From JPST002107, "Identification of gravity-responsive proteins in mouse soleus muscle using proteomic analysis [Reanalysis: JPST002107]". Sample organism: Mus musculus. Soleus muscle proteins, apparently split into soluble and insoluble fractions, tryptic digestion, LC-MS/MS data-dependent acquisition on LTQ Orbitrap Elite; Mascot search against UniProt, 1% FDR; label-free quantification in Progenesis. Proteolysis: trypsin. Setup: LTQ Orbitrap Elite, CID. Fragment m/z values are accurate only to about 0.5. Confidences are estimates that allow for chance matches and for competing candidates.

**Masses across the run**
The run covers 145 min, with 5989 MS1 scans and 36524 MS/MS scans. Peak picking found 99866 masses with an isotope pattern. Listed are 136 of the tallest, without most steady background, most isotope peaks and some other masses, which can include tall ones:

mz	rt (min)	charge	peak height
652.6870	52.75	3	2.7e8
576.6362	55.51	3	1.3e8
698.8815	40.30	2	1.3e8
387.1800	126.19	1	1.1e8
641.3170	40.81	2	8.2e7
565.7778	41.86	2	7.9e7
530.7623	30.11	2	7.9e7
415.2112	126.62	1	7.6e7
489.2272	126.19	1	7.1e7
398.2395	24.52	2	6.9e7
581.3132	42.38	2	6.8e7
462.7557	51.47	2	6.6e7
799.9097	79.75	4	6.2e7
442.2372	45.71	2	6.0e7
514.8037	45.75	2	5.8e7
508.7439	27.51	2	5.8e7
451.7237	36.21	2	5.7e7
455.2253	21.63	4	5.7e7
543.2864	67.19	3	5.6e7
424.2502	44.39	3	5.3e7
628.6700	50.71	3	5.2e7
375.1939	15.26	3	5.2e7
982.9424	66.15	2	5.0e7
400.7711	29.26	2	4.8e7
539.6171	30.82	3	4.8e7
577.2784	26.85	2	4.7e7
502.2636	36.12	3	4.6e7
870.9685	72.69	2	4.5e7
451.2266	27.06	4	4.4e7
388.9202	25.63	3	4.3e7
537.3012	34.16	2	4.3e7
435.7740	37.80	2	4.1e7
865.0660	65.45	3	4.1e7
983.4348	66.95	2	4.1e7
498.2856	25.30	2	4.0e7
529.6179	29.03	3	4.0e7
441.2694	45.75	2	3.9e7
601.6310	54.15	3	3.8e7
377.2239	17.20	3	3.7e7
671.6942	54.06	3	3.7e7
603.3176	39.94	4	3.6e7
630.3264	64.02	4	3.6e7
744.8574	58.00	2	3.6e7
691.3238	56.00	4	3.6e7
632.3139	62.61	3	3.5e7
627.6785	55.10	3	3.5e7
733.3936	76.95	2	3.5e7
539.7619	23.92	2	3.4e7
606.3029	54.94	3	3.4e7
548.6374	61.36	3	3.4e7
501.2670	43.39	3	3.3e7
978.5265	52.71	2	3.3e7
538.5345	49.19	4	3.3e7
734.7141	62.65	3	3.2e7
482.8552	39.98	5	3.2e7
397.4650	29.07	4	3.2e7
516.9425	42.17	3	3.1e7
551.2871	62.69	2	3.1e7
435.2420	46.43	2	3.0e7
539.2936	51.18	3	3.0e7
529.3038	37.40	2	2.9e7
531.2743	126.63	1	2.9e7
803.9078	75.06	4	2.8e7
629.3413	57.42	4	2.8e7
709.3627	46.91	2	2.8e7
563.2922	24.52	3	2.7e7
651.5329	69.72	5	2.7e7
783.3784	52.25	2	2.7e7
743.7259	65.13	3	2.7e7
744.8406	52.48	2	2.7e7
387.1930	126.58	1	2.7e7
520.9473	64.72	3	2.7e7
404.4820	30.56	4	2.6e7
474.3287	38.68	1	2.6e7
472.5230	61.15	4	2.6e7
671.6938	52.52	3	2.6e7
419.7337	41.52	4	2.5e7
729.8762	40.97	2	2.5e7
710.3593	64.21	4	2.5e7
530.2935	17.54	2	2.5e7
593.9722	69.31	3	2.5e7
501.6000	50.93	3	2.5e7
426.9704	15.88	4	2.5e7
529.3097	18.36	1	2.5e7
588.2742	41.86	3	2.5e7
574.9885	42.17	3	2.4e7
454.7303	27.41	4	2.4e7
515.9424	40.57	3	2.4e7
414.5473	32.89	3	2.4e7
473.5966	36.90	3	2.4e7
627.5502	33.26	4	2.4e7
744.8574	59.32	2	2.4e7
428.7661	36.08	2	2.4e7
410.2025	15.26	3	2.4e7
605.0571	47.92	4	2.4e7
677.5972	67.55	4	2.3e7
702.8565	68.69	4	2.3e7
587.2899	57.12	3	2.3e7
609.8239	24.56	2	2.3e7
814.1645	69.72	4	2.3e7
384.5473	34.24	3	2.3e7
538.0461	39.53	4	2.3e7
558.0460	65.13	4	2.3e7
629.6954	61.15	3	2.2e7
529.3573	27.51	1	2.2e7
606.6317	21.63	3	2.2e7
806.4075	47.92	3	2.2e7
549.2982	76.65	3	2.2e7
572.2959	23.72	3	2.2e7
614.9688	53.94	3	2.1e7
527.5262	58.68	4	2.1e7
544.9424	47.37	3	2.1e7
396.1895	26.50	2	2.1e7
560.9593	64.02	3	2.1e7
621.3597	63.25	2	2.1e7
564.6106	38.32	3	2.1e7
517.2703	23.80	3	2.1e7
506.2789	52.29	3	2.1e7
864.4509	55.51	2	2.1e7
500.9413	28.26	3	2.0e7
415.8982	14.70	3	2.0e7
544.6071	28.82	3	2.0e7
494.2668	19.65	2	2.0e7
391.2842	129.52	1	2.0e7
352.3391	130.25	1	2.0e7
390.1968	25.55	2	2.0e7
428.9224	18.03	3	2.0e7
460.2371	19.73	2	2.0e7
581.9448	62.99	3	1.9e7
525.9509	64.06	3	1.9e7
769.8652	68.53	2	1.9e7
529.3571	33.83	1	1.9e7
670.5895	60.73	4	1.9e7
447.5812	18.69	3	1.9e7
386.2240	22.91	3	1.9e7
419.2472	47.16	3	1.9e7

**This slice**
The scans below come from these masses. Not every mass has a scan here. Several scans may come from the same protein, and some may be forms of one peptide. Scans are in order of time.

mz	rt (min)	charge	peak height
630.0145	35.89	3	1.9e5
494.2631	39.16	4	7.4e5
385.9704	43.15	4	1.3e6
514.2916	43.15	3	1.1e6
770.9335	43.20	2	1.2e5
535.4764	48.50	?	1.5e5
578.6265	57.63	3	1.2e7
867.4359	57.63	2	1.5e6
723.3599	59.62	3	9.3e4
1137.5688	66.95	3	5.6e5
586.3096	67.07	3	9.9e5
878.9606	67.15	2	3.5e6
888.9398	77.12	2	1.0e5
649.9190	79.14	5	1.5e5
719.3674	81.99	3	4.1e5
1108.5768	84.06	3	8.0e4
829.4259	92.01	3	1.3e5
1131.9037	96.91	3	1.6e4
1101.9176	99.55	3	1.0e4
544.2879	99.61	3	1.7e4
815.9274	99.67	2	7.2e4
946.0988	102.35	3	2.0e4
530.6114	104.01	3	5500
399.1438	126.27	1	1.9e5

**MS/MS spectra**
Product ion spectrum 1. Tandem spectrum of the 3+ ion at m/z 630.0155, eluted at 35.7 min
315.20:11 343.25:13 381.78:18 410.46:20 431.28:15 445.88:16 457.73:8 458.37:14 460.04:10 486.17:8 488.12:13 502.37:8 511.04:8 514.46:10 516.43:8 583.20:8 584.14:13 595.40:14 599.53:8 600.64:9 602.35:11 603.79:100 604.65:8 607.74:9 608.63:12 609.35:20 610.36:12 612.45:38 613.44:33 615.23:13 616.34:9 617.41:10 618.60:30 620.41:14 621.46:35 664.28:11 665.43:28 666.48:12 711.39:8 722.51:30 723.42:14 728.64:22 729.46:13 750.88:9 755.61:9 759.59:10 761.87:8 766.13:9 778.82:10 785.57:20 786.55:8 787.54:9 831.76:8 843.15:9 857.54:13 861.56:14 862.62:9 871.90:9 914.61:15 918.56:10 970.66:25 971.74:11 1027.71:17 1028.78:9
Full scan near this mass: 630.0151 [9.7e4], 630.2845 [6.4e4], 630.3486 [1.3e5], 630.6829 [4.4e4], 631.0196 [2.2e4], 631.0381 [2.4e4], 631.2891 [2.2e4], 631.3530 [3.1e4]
Sequences that fit: unassigned

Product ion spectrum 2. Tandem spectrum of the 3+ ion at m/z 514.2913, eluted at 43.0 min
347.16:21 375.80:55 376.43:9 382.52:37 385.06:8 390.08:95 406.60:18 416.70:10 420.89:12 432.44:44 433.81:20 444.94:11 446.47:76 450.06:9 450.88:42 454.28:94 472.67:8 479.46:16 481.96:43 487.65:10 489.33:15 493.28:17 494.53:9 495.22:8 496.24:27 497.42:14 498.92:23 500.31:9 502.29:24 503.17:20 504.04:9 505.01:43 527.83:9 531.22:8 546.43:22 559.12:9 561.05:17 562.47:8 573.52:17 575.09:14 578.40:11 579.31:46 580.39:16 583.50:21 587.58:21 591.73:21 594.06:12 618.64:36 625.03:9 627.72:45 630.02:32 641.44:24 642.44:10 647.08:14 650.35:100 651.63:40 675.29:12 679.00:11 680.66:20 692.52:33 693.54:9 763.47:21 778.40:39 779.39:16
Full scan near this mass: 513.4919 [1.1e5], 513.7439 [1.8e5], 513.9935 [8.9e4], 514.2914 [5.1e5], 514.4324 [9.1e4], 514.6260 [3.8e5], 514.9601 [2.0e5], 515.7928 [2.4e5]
Sequences that fit:
#1 LERLEHLAEKFR (0.90)
Protein: Alpha-actinin-2 (Actn2, Q9JI91)
Labelled peaks:
650.35 → y(5)
390.08 → b(6)^2
446.47 → b(7)^2
579.31 → y(4)
481.96 → b(8)^2
450.88 → y(7)^2
778.40 → b(6)
382.52 → y(6)^2
546.43 → b(9)^2
763.47 → y(6)
779.39 → b(6)+i
580.39 → y(4)+i
495.22 → b(4)-17

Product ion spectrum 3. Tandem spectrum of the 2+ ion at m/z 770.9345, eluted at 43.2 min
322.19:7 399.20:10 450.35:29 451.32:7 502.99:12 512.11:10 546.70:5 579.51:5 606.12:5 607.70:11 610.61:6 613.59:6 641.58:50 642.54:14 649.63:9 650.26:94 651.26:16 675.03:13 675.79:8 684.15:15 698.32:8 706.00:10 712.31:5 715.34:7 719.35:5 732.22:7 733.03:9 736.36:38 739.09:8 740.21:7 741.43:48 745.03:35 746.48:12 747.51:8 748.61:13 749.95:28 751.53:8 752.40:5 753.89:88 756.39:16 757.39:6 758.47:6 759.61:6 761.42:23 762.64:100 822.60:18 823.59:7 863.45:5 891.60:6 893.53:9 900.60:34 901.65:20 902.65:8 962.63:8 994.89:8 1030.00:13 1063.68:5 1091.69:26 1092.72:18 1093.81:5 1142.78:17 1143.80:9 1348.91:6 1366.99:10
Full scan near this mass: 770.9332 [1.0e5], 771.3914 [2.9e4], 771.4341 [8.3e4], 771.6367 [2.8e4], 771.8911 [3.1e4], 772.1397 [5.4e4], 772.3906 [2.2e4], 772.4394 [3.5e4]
Sequences that fit:
#1 LERLEHLAEKFR (0.99)
Protein: Alpha-actinin-2 (Actn2, Q9JI91)
Labelled peaks:
650.26 → y(10)^2 or y(5)
641.58 → b(5)
900.60 → y(7)
450.35 → y(3)
1091.69 → b(9)
761.42 → b(6)-17
901.65 → y(7)+i
1092.72 → b(9)+i
1142.78 → y(9)
684.15 → b(11)^2
642.54 → b(5)+i
746.48 → y(6)-17
399.20 → b(3)
1366.99 → b(11)
1143.80 → y(9)+i
962.63 → b(8)
451.32 → y(3)+i
322.19 → y(2)
891.60 → b(7)
1348.91 → b(11)-18
613.59 → a(5)
1063.68 → a(9)
579.51 → y(4)

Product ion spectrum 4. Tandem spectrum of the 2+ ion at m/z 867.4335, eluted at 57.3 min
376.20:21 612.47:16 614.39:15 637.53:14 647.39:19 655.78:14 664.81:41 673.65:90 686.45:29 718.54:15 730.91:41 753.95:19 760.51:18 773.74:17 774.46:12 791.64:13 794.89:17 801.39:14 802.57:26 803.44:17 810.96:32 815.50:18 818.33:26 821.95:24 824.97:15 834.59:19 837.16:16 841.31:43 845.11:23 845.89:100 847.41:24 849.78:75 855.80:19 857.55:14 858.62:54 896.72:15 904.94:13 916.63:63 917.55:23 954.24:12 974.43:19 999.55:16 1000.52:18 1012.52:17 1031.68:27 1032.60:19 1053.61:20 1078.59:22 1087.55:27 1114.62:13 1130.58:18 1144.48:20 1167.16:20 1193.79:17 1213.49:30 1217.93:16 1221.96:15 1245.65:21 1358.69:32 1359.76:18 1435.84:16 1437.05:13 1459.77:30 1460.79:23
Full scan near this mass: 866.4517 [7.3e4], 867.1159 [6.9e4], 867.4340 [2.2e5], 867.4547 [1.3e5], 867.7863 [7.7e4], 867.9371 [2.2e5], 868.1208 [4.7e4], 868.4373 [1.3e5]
Sequences that fit:
#1 IC[Carbamidomethyl]DQWDRLGTLTQK (0.99)
Protein: Alpha-actinin-2 (Actn2, Q9JI91)
Labelled peaks:
673.65 → y(11)^2
916.63 → y(8)
858.62 → prec-18^2
730.91 → y(12)^2
1358.69 → b(11)
810.96 → y(13)^2
1459.77 → b(12)
1087.55 → b(8)
1031.68 → y(9)
818.33 → b(6)
1460.79 → y(12)
917.55 → y(8)+i
1245.65 → b(10)
376.20 → y(3)
1144.48 → b(9)
974.43 → b(7)
1032.60 → y(9)+i
647.39 → y(6)
760.51 → y(7)
1359.76 → b(11)+i
801.39 → b(6)-17

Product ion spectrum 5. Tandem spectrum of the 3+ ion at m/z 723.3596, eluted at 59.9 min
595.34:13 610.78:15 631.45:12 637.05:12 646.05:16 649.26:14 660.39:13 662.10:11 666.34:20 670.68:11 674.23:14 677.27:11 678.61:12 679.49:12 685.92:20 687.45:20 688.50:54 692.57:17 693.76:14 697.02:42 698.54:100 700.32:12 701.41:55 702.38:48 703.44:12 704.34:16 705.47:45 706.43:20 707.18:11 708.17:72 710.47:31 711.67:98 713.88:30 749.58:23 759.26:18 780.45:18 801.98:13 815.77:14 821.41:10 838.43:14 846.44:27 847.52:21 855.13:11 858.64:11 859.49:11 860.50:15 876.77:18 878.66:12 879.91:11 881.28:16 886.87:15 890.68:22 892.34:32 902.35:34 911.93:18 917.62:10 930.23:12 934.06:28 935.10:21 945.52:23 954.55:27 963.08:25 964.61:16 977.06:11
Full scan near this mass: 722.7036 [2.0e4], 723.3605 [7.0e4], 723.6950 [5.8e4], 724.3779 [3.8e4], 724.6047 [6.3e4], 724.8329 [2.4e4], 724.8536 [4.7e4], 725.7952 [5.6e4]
Sequences that fit: unassigned

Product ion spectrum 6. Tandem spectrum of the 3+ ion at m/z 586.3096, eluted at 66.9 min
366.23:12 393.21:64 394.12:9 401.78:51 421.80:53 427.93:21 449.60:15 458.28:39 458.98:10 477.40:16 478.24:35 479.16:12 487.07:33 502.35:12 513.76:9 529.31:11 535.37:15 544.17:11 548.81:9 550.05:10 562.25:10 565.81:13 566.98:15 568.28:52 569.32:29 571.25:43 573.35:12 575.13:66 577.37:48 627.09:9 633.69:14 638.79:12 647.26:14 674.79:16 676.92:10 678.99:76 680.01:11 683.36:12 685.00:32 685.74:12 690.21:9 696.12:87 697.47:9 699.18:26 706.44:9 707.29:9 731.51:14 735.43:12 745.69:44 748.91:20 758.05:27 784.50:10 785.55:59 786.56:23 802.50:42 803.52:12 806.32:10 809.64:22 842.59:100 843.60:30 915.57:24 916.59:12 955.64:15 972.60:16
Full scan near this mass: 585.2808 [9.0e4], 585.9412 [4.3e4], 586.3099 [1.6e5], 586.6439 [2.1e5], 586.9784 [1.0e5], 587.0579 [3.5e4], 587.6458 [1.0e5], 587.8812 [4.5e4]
Sequences that fit:
#1 QFAAQANAIGPWIQNK (0.90)
Protein: Alpha-actinin-2 (Actn2, Q9JI91)
Labelled peaks:
842.59 → y(7)
785.55 → y(6)
421.80 → y(7)^2
401.78 → b(8)^2
571.25 → y(10)^2
802.50 → b(8)
458.28 → b(9)^2
487.07 → b(10)^2
685.00 → b(13)^2
843.60 → y(7)+i
915.57 → b(9)
786.56 → y(6)+i
748.91 → b(14)^2
972.60 → b(10)
535.37 → b(11)^2
955.64 → y(8)
731.51 → b(7)
502.35 → y(4)
803.52 → b(8)+i
916.59 → b(9)+i
529.31 → b(5)-17

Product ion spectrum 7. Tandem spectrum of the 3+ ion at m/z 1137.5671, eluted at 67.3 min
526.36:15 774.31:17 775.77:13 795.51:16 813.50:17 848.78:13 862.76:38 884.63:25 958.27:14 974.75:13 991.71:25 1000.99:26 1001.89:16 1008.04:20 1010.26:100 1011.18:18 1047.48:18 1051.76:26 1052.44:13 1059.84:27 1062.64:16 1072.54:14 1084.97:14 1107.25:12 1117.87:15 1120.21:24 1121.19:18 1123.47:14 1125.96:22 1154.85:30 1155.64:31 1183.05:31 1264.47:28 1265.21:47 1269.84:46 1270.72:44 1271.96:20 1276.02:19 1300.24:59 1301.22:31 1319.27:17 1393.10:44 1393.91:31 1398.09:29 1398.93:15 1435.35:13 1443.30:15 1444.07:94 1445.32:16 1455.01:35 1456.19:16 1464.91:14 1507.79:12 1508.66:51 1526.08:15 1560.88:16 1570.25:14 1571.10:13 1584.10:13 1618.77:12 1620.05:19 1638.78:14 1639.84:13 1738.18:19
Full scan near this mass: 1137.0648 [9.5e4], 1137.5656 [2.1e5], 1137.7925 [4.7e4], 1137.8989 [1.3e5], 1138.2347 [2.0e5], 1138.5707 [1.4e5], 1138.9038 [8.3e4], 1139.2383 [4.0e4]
Sequences that fit:
#1 ASTHETWAYGK[Carbamidomethyl]EQILLQKDYESASLTEVR (0.40)
#2 ASTHETWAYGKE[Carbamidomethyl]QILLQKDYESASLTEVR (0.15)
#3 ASTHETWAYGKEQILLQK[Carbamidomethyl]DYESASLTEVR (0.15)
#4 something else (0.30)
Protein: Alpha-actinin-2 (Actn2, Q9JI91), if the peptide is right
Labelled peaks for the leading candidate:
1269.84 → y(11)
1393.10 → y(23)^2
1270.72 → y(11)+i
862.76 → y(8)
1183.05 → y(20)^2
1154.85 → y(10)
1398.09 → b(24)^2
1264.47 → y(21)^2
884.63 → b(8)
991.71 → y(9)
813.50 → b(7)
774.31 → b(13)^2
795.51 → b(7)-18
526.36 → b(5)
1526.08 → y(13)
974.75 → y(9)-17
775.77 → y(7)

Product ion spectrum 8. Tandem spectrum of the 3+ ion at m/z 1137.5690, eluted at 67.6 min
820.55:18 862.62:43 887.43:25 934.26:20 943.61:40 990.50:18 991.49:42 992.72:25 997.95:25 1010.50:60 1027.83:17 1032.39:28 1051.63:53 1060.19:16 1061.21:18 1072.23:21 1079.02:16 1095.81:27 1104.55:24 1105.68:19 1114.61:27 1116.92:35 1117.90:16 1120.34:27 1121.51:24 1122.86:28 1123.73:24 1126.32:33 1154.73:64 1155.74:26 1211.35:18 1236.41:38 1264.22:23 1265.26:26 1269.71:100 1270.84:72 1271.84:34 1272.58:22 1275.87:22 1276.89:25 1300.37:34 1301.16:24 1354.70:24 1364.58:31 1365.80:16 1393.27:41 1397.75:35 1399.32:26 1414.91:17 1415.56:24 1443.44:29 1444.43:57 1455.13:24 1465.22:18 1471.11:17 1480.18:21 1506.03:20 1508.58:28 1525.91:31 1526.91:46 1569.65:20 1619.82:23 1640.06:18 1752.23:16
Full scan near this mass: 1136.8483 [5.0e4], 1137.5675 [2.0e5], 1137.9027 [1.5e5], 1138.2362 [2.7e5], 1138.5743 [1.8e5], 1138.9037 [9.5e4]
Sequences that fit:
#1 ASTHETWAYGK[Carbamidomethyl]EQILLQKDYESASLTEVR (0.20)
#2 ASTH[Carbamidomethyl]ETWAYGKEQILLQKDYESASLTEVR (0.15)
#3 [Carbamidomethyl]-ASTHETWAYGKEQILLQKDYESASLTEVR (0.10)
#4 ASTHE[Carbamidomethyl]TWAYGKEQILLQKDYESASLTEVR (0.10)
#5 something else (0.45)
Protein: Alpha-actinin-2 (Actn2, Q9JI91), if the peptide is right
Labelled peaks for the leading candidate:
1269.71 → y(11)
1270.84 → y(11)+i
1154.73 → y(10)
1051.63 → y(26)^3
862.62 → y(8)
991.49 → y(9)
943.61 → b(16)^2
1397.75 → y(12) or b(24)^2
1525.91 → y(13)
1443.44 → y(24)^2
1120.34 → b(19)-18^2
1155.74 → y(10)+i
1104.55 → b(10)
1264.22 → y(21)^2
1569.65 → b(27)^2
1105.68 → b(10)+i

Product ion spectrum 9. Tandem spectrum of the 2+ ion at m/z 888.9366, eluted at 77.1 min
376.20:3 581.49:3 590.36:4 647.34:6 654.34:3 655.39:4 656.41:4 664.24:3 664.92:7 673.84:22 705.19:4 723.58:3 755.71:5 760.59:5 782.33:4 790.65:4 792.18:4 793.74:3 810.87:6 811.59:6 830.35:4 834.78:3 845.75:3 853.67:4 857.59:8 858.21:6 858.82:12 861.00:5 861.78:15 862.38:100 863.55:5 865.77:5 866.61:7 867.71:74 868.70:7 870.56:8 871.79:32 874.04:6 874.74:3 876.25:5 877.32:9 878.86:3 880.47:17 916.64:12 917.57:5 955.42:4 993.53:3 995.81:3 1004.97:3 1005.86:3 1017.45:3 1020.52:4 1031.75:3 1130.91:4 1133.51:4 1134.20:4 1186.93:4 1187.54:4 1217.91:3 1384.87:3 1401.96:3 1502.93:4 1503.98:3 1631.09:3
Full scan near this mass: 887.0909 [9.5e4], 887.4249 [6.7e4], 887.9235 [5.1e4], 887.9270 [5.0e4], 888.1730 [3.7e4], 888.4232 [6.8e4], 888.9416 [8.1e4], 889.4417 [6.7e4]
Relative to scan 4, the neutral mass is about 43.01 Da heavier. The peaks in common include that scan's y(3), y(6), y(7), y(8), y(9) and y(11)^2. Shifted by that mass: that scan's b(7) to 1017.45, b(9) to 1187.54, b(12) to 1502.93.
Sequences that fit:
#1 [Carbamyl]-IC[Carbamidomethyl]DQWDRLGTLTQK (0.90)
Protein: Alpha-actinin-2 (Actn2, Q9JI91)
Labelled peaks:
673.84 → y(11)^2
916.64 → y(8)
647.34 → y(6)
917.57 → y(8)+i
760.59 → y(7)
1502.93 → b(12)
1187.54 → b(9)
590.36 → y(5)
1017.45 → b(7)
1503.98 → b(12)+i
1031.75 → y(9)
376.20 → y(3)
1217.91 → y(10)

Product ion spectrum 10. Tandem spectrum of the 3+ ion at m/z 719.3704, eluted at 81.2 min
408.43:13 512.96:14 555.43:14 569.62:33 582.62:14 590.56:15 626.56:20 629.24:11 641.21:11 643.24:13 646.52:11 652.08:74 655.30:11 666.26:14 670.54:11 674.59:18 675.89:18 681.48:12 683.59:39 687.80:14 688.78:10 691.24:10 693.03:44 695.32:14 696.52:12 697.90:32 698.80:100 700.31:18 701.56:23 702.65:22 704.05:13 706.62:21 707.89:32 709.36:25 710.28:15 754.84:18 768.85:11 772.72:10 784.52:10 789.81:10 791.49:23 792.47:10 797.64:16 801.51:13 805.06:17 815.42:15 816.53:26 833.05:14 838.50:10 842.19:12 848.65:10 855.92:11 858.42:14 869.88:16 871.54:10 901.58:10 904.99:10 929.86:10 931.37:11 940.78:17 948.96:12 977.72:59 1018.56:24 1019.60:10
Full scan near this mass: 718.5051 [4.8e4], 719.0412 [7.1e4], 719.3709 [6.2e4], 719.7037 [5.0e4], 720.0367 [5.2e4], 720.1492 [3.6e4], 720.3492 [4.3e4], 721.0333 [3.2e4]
Sequences that fit:
#1 LNK[Carboxymethyl]DDPIGNINLAMEIAEK (0.30)
#2 something else (0.70)
Protein: Alpha-actinin-2 (Actn2, Q9JI91), if the peptide is right
Labelled peaks:
652.08 → y(12)^2
683.59 → b(12)^2
569.62 → b(10)^2
1018.56 → y(9)
791.49 → y(7)
792.47 → y(7)+i
1019.60 → y(9)+i
784.52 → b(14)^2

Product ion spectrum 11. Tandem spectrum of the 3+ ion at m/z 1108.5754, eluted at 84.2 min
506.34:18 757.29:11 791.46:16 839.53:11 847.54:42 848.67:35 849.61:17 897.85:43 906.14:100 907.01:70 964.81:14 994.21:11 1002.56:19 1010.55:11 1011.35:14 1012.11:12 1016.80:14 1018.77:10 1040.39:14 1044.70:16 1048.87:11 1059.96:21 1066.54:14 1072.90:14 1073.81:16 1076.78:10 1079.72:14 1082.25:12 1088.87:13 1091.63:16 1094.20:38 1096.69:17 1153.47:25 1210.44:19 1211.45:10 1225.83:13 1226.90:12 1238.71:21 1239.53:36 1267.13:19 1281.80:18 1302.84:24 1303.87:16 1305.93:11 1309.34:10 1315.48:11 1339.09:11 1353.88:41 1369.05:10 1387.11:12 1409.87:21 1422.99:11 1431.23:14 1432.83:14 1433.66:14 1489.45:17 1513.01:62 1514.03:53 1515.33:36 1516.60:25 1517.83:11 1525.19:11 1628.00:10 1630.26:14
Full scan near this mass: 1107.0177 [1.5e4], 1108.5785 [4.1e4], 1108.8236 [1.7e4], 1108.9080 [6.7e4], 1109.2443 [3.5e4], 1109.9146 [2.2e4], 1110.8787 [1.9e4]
Sequences that fit:
#1 HRPDLIDYSKLNKDDPIGN[Deamidated]INLAMEIAEK (0.40)
#2 HRPDLIDYSKLNKDDPIGNIN[Deamidated]LAMEIAEK (0.25)
#3 HRPDLIDYSKLN[Deamidated]KDDPIGNINLAMEIAEK (0.15)
#4 HRPDLIDYSKLNKDDPIGNINLAMEIAEK as its M+1 isotope (0.05)
Protein: Alpha-actinin-2 (Actn2, Q9JI91)
Labelled peaks for the leading candidate:
906.14 → b(15)^2
847.54 → b(7)
1239.53 → y(22)^2
1302.84 → b(23)^2
1409.87 → y(25)^2
1267.13 → b(22)^2
506.34 → b(4)
1489.45 → b(26)^2
791.46 → y(7)
1432.83 → b(25)^2
1225.83 → b(10)
1226.90 → b(10)+i
1525.19 → b(27)^2
1010.55 → b(8)
1018.77 → y(9)

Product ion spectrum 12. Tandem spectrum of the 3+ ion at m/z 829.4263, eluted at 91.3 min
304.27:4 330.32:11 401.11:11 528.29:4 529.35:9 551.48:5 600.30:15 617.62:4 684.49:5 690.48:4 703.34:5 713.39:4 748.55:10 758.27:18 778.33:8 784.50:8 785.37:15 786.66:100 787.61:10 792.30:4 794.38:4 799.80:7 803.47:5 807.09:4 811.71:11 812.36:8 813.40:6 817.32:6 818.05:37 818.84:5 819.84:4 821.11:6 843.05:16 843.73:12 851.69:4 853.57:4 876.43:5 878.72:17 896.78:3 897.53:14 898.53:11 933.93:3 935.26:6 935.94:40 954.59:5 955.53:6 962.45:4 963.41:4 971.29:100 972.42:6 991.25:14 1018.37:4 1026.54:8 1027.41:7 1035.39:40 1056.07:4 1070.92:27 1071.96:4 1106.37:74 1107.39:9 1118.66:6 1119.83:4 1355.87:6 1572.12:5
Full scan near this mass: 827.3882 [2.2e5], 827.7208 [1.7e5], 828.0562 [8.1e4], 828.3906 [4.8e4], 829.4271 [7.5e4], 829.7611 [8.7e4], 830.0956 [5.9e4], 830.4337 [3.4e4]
Sequences that fit:
#1 QFAAQANAIGPWIQNKMEEIAR (0.99)
Protein: Alpha-actinin-2 (Actn2, Q9JI91)
Labelled peaks:
786.66 → y(13)^2
971.29 → y(17)^2
1106.37 → y(20)^2
935.94 → y(16)^2 or b(17)^2
1035.39 → y(18)^2
1070.92 → y(19)^2
758.27 → y(12)^2
878.72 → y(15)^2
843.05 → y(14)^2
785.37 → b(8)-17
600.30 → b(6)-17 or y(5)-17
897.53 → b(9)-18
991.25 → b(18)-18^2
401.11 → b(4)-17
330.32 → b(3)-17
748.55 → y(6)
529.35 → b(5)-17
784.50 → b(8)-18
955.53 → b(10)-17
1118.66 → y(9)
876.43 → y(7)
703.34 → a(7)
954.59 → b(10)-18
528.29 → b(5)-18
1119.83 → y(9)+i
713.39 → b(7)-18

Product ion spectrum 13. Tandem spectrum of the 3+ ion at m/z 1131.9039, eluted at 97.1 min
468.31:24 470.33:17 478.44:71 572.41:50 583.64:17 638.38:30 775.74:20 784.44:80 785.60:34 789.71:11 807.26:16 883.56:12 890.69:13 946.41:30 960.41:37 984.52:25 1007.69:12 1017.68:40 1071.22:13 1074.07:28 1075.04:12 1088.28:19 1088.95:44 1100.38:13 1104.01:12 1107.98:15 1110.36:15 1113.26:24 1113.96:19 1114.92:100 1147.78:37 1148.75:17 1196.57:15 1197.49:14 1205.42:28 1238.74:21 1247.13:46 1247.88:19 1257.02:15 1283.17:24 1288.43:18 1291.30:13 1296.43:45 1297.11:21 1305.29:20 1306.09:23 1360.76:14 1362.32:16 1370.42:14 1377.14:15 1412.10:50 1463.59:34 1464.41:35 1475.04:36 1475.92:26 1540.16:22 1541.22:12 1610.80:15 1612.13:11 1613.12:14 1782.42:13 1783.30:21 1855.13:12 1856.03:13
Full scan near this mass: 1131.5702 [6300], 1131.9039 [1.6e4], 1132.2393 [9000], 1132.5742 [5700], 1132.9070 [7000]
Sequences that fit:
#1 RVPDGLPSALEQLYLEHNNVYTVPDSYFR as its M+1 isotope (0.75)
#2 RVPDGLPSALEQLYLEHN[Deamidated]NVYTVPDSYFR (0.05)
#3 something else (0.20)
Protein: Fibromodulin (Fmod, P50608), if the peptide is right
Labelled peaks for the leading candidate:
1114.92 → b(20)-18^2
784.44 → y(6)
572.41 → y(4)
1296.43 → b(23)-18^2
960.41 → b(17)^2
1147.78 → y(9)
1475.04 → y(12)
1463.59 → y(25)^2
785.60 → y(6)+i
638.38 → b(6)
1205.42 → b(21)^2
1475.92 → y(12)+i
984.52 → y(8)
468.31 → b(4)
1305.29 → b(23)^2
1148.75 → y(9)+i
1360.76 → y(11)
883.56 → y(7)

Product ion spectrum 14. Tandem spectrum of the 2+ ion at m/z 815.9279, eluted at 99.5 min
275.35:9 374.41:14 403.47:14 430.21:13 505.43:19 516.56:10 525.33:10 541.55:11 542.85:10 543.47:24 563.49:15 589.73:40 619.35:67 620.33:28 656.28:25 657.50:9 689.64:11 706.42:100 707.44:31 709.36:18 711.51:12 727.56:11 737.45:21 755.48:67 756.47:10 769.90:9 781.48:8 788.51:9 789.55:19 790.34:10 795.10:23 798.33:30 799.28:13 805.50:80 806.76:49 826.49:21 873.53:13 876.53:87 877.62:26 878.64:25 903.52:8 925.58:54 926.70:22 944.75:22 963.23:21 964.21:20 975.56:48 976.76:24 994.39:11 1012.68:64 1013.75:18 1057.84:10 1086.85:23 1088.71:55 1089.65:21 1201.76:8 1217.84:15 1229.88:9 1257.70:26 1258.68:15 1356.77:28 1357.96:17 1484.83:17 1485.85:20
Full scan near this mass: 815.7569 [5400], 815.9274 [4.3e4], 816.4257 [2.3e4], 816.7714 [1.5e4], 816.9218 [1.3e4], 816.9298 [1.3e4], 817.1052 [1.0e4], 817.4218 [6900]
Sequences that fit:
#1 DDGAAILVAVSNMVQK (0.99)
Protein: NADH-ubiquinone oxidoreductase 75 kDa subunit, mitochondrial (Ndufs1, Q91VD9)
Labelled peaks:
706.42 → y(6)
876.53 → y(8)
805.50 → y(7)
619.35 → y(5)
755.48 → b(8)
1012.68 → b(11)
1088.71 → y(10)
925.58 → b(10)
806.76 → prec-18^2
975.56 → y(9)
707.44 → y(6)+i
1356.77 → b(14)
620.33 → y(5)+i
877.62 → y(8)+i
1257.70 → b(13)
656.28 → b(7)
976.76 → y(9)+i
926.70 → b(10)+i
826.49 → b(9)
737.45 → b(8)-18
1089.65 → y(10)+i
505.43 → y(4)
1013.75 → b(11)+i
1357.96 → b(14)+i
1484.83 → b(15)
1258.68 → b(13)+i
374.41 → y(3)
430.21 → b(5)
525.33 → b(6)-18
756.47 → b(8)+i
788.51 → y(7)-17
275.35 → y(2)
1201.76 → y(11)

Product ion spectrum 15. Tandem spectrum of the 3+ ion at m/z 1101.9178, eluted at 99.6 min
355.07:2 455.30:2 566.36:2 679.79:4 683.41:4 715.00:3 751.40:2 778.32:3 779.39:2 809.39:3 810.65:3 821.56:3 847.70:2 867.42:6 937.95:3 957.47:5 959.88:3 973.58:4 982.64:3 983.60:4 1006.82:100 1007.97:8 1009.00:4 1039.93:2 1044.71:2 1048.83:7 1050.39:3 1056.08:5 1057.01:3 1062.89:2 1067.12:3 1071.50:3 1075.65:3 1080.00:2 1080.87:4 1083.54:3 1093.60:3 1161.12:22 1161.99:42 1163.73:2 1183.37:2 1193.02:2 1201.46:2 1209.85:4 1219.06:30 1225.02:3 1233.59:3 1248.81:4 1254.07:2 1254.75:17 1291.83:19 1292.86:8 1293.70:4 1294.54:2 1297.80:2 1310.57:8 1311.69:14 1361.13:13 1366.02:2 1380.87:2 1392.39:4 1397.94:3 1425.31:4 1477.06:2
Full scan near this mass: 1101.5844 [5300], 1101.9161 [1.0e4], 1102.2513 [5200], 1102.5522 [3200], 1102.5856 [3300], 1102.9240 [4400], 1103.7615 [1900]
Sequences that fit:
#1 LVNQEVLADPLVPPQLTIKDFYMTDSISR as its M+1 isotope (0.35)
#2 something else (0.65)
Protein: NADH-ubiquinone oxidoreductase 75 kDa subunit, mitochondrial (Ndufs1, Q91VD9), if the peptide is right
Labelled peaks:
1006.82 → y(17)^2
1219.06 → y(21)^2
1161.12 → y(20)^2
1291.83 → b(12)
1292.86 → b(12)+i
867.42 → b(8)
1056.08 → y(18)^2
683.41 → b(6)
982.64 → b(9)
809.39 → y(7)
455.30 → b(4)
566.36 → b(5)-18

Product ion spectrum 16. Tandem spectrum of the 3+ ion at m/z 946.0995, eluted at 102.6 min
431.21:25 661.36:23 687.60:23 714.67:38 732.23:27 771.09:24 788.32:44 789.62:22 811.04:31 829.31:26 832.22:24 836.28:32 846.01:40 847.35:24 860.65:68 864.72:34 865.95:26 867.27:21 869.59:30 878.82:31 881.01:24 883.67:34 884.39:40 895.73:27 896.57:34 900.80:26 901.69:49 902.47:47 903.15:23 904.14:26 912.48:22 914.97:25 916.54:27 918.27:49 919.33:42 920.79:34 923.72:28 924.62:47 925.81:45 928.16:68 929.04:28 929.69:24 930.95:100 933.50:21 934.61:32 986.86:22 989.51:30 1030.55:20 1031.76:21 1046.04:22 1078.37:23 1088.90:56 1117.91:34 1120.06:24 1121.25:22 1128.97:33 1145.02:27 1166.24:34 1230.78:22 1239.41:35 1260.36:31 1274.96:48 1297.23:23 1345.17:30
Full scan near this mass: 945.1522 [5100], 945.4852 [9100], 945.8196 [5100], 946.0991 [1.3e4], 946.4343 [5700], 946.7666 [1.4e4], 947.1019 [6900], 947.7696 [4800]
Sequences that fit:
#1 AIMTYVSC[Carbamidomethyl]FYH[Carbamidomethyl]AFAGAEQAETAANR (0.15)
#2 [Carbamidomethyl]-AIMTYVSC[Carbamidomethyl]FYHAFAGAEQAETAANR (0.15)
#3 something else (0.70)
Protein: Alpha-actinin-2 (Actn2, Q9JI91) (or a close relative), if the peptide is right
Labelled peaks for the leading candidate:
860.65 → b(14)^2 or y(8)
1088.90 → b(19)^2
1274.96 → b(23)^2
924.62 → b(16)^2
1239.41 → b(22)^2
1128.97 → y(20)^2
989.51 → y(9)
732.23 → y(7)
431.21 → y(4)
1120.06 → y(20)-18^2
661.36 → y(6)

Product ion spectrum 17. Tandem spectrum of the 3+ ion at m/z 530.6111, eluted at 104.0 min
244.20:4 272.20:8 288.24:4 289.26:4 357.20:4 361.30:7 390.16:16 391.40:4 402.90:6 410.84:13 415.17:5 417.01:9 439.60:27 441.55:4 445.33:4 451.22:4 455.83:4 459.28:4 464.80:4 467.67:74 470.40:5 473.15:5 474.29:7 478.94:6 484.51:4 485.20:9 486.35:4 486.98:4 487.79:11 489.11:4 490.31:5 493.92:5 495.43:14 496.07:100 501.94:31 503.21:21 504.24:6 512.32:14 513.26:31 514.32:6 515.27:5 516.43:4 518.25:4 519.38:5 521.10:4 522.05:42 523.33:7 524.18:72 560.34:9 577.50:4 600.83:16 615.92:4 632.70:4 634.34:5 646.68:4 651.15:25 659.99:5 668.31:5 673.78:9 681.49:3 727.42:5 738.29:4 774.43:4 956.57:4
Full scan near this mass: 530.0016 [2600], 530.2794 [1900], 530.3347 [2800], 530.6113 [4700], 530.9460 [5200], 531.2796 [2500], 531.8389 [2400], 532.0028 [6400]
Sequences that fit: unidentified

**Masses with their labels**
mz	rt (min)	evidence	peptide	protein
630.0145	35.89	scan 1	unknown	-
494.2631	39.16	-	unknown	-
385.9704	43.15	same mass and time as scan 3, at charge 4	LERLEHLAEKFR	Actn2
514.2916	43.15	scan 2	LERLEHLAEKFR	Actn2
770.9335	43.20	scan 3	LERLEHLAEKFR	Actn2
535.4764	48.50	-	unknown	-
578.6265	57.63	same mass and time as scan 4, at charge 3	IC[Carbamidomethyl]DQWDRLGTLTQK	Actn2
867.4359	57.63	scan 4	IC[Carbamidomethyl]DQWDRLGTLTQK	Actn2
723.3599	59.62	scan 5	unknown	-
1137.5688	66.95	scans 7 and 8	ASTHETWAYGK[Carbamidomethyl]EQILLQKDYESASLTEVR (only a guess)	Actn2, if the peptide is right
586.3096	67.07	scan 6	QFAAQANAIGPWIQNK	Actn2
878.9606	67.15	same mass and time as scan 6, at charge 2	QFAAQANAIGPWIQNK	Actn2
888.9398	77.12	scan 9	[Carbamyl]-IC[Carbamidomethyl]DQWDRLGTLTQK	Actn2
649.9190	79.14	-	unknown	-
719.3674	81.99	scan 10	LNK[Carboxymethyl]DDPIGNINLAMEIAEK (only a guess)	Actn2, if the peptide is right
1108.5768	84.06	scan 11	HRPDLIDYSKLNKDDPIGN[Deamidated]INLAMEIAEK (modification uncertain)	Actn2
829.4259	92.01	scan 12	QFAAQANAIGPWIQNKMEEIAR	Actn2
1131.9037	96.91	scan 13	RVPDGLPSALEQLYLEHNNVYTVPDSYFR as its M+1 isotope (uncertain)	Fmod, if the peptide is right
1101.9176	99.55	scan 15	LVNQEVLADPLVPPQLTIKDFYMTDSISR as its M+1 isotope (only a guess)	Ndufs1, if the peptide is right
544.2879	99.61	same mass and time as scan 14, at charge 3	DDGAAILVAVSNMVQK	Ndufs1
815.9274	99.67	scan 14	DDGAAILVAVSNMVQK	Ndufs1
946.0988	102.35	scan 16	AIMTYVSC[Carbamidomethyl]FYH[Carbamidomethyl]AFAGAEQAETAANR (only a guess)	Actn2 (or a close relative), if the peptide is right
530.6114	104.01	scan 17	unknown	-
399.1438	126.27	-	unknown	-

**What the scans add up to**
- Scans 2, 3, 4, 6, 9, 11 and 12: 5 peptides of Alpha-actinin-2 (Actn2, Q9JI91). These scans cover residues 193-221, 396-407, 486-499 and 641-662 of its 894 residues. Scans 7, 8, 10 and 16 may belong here too.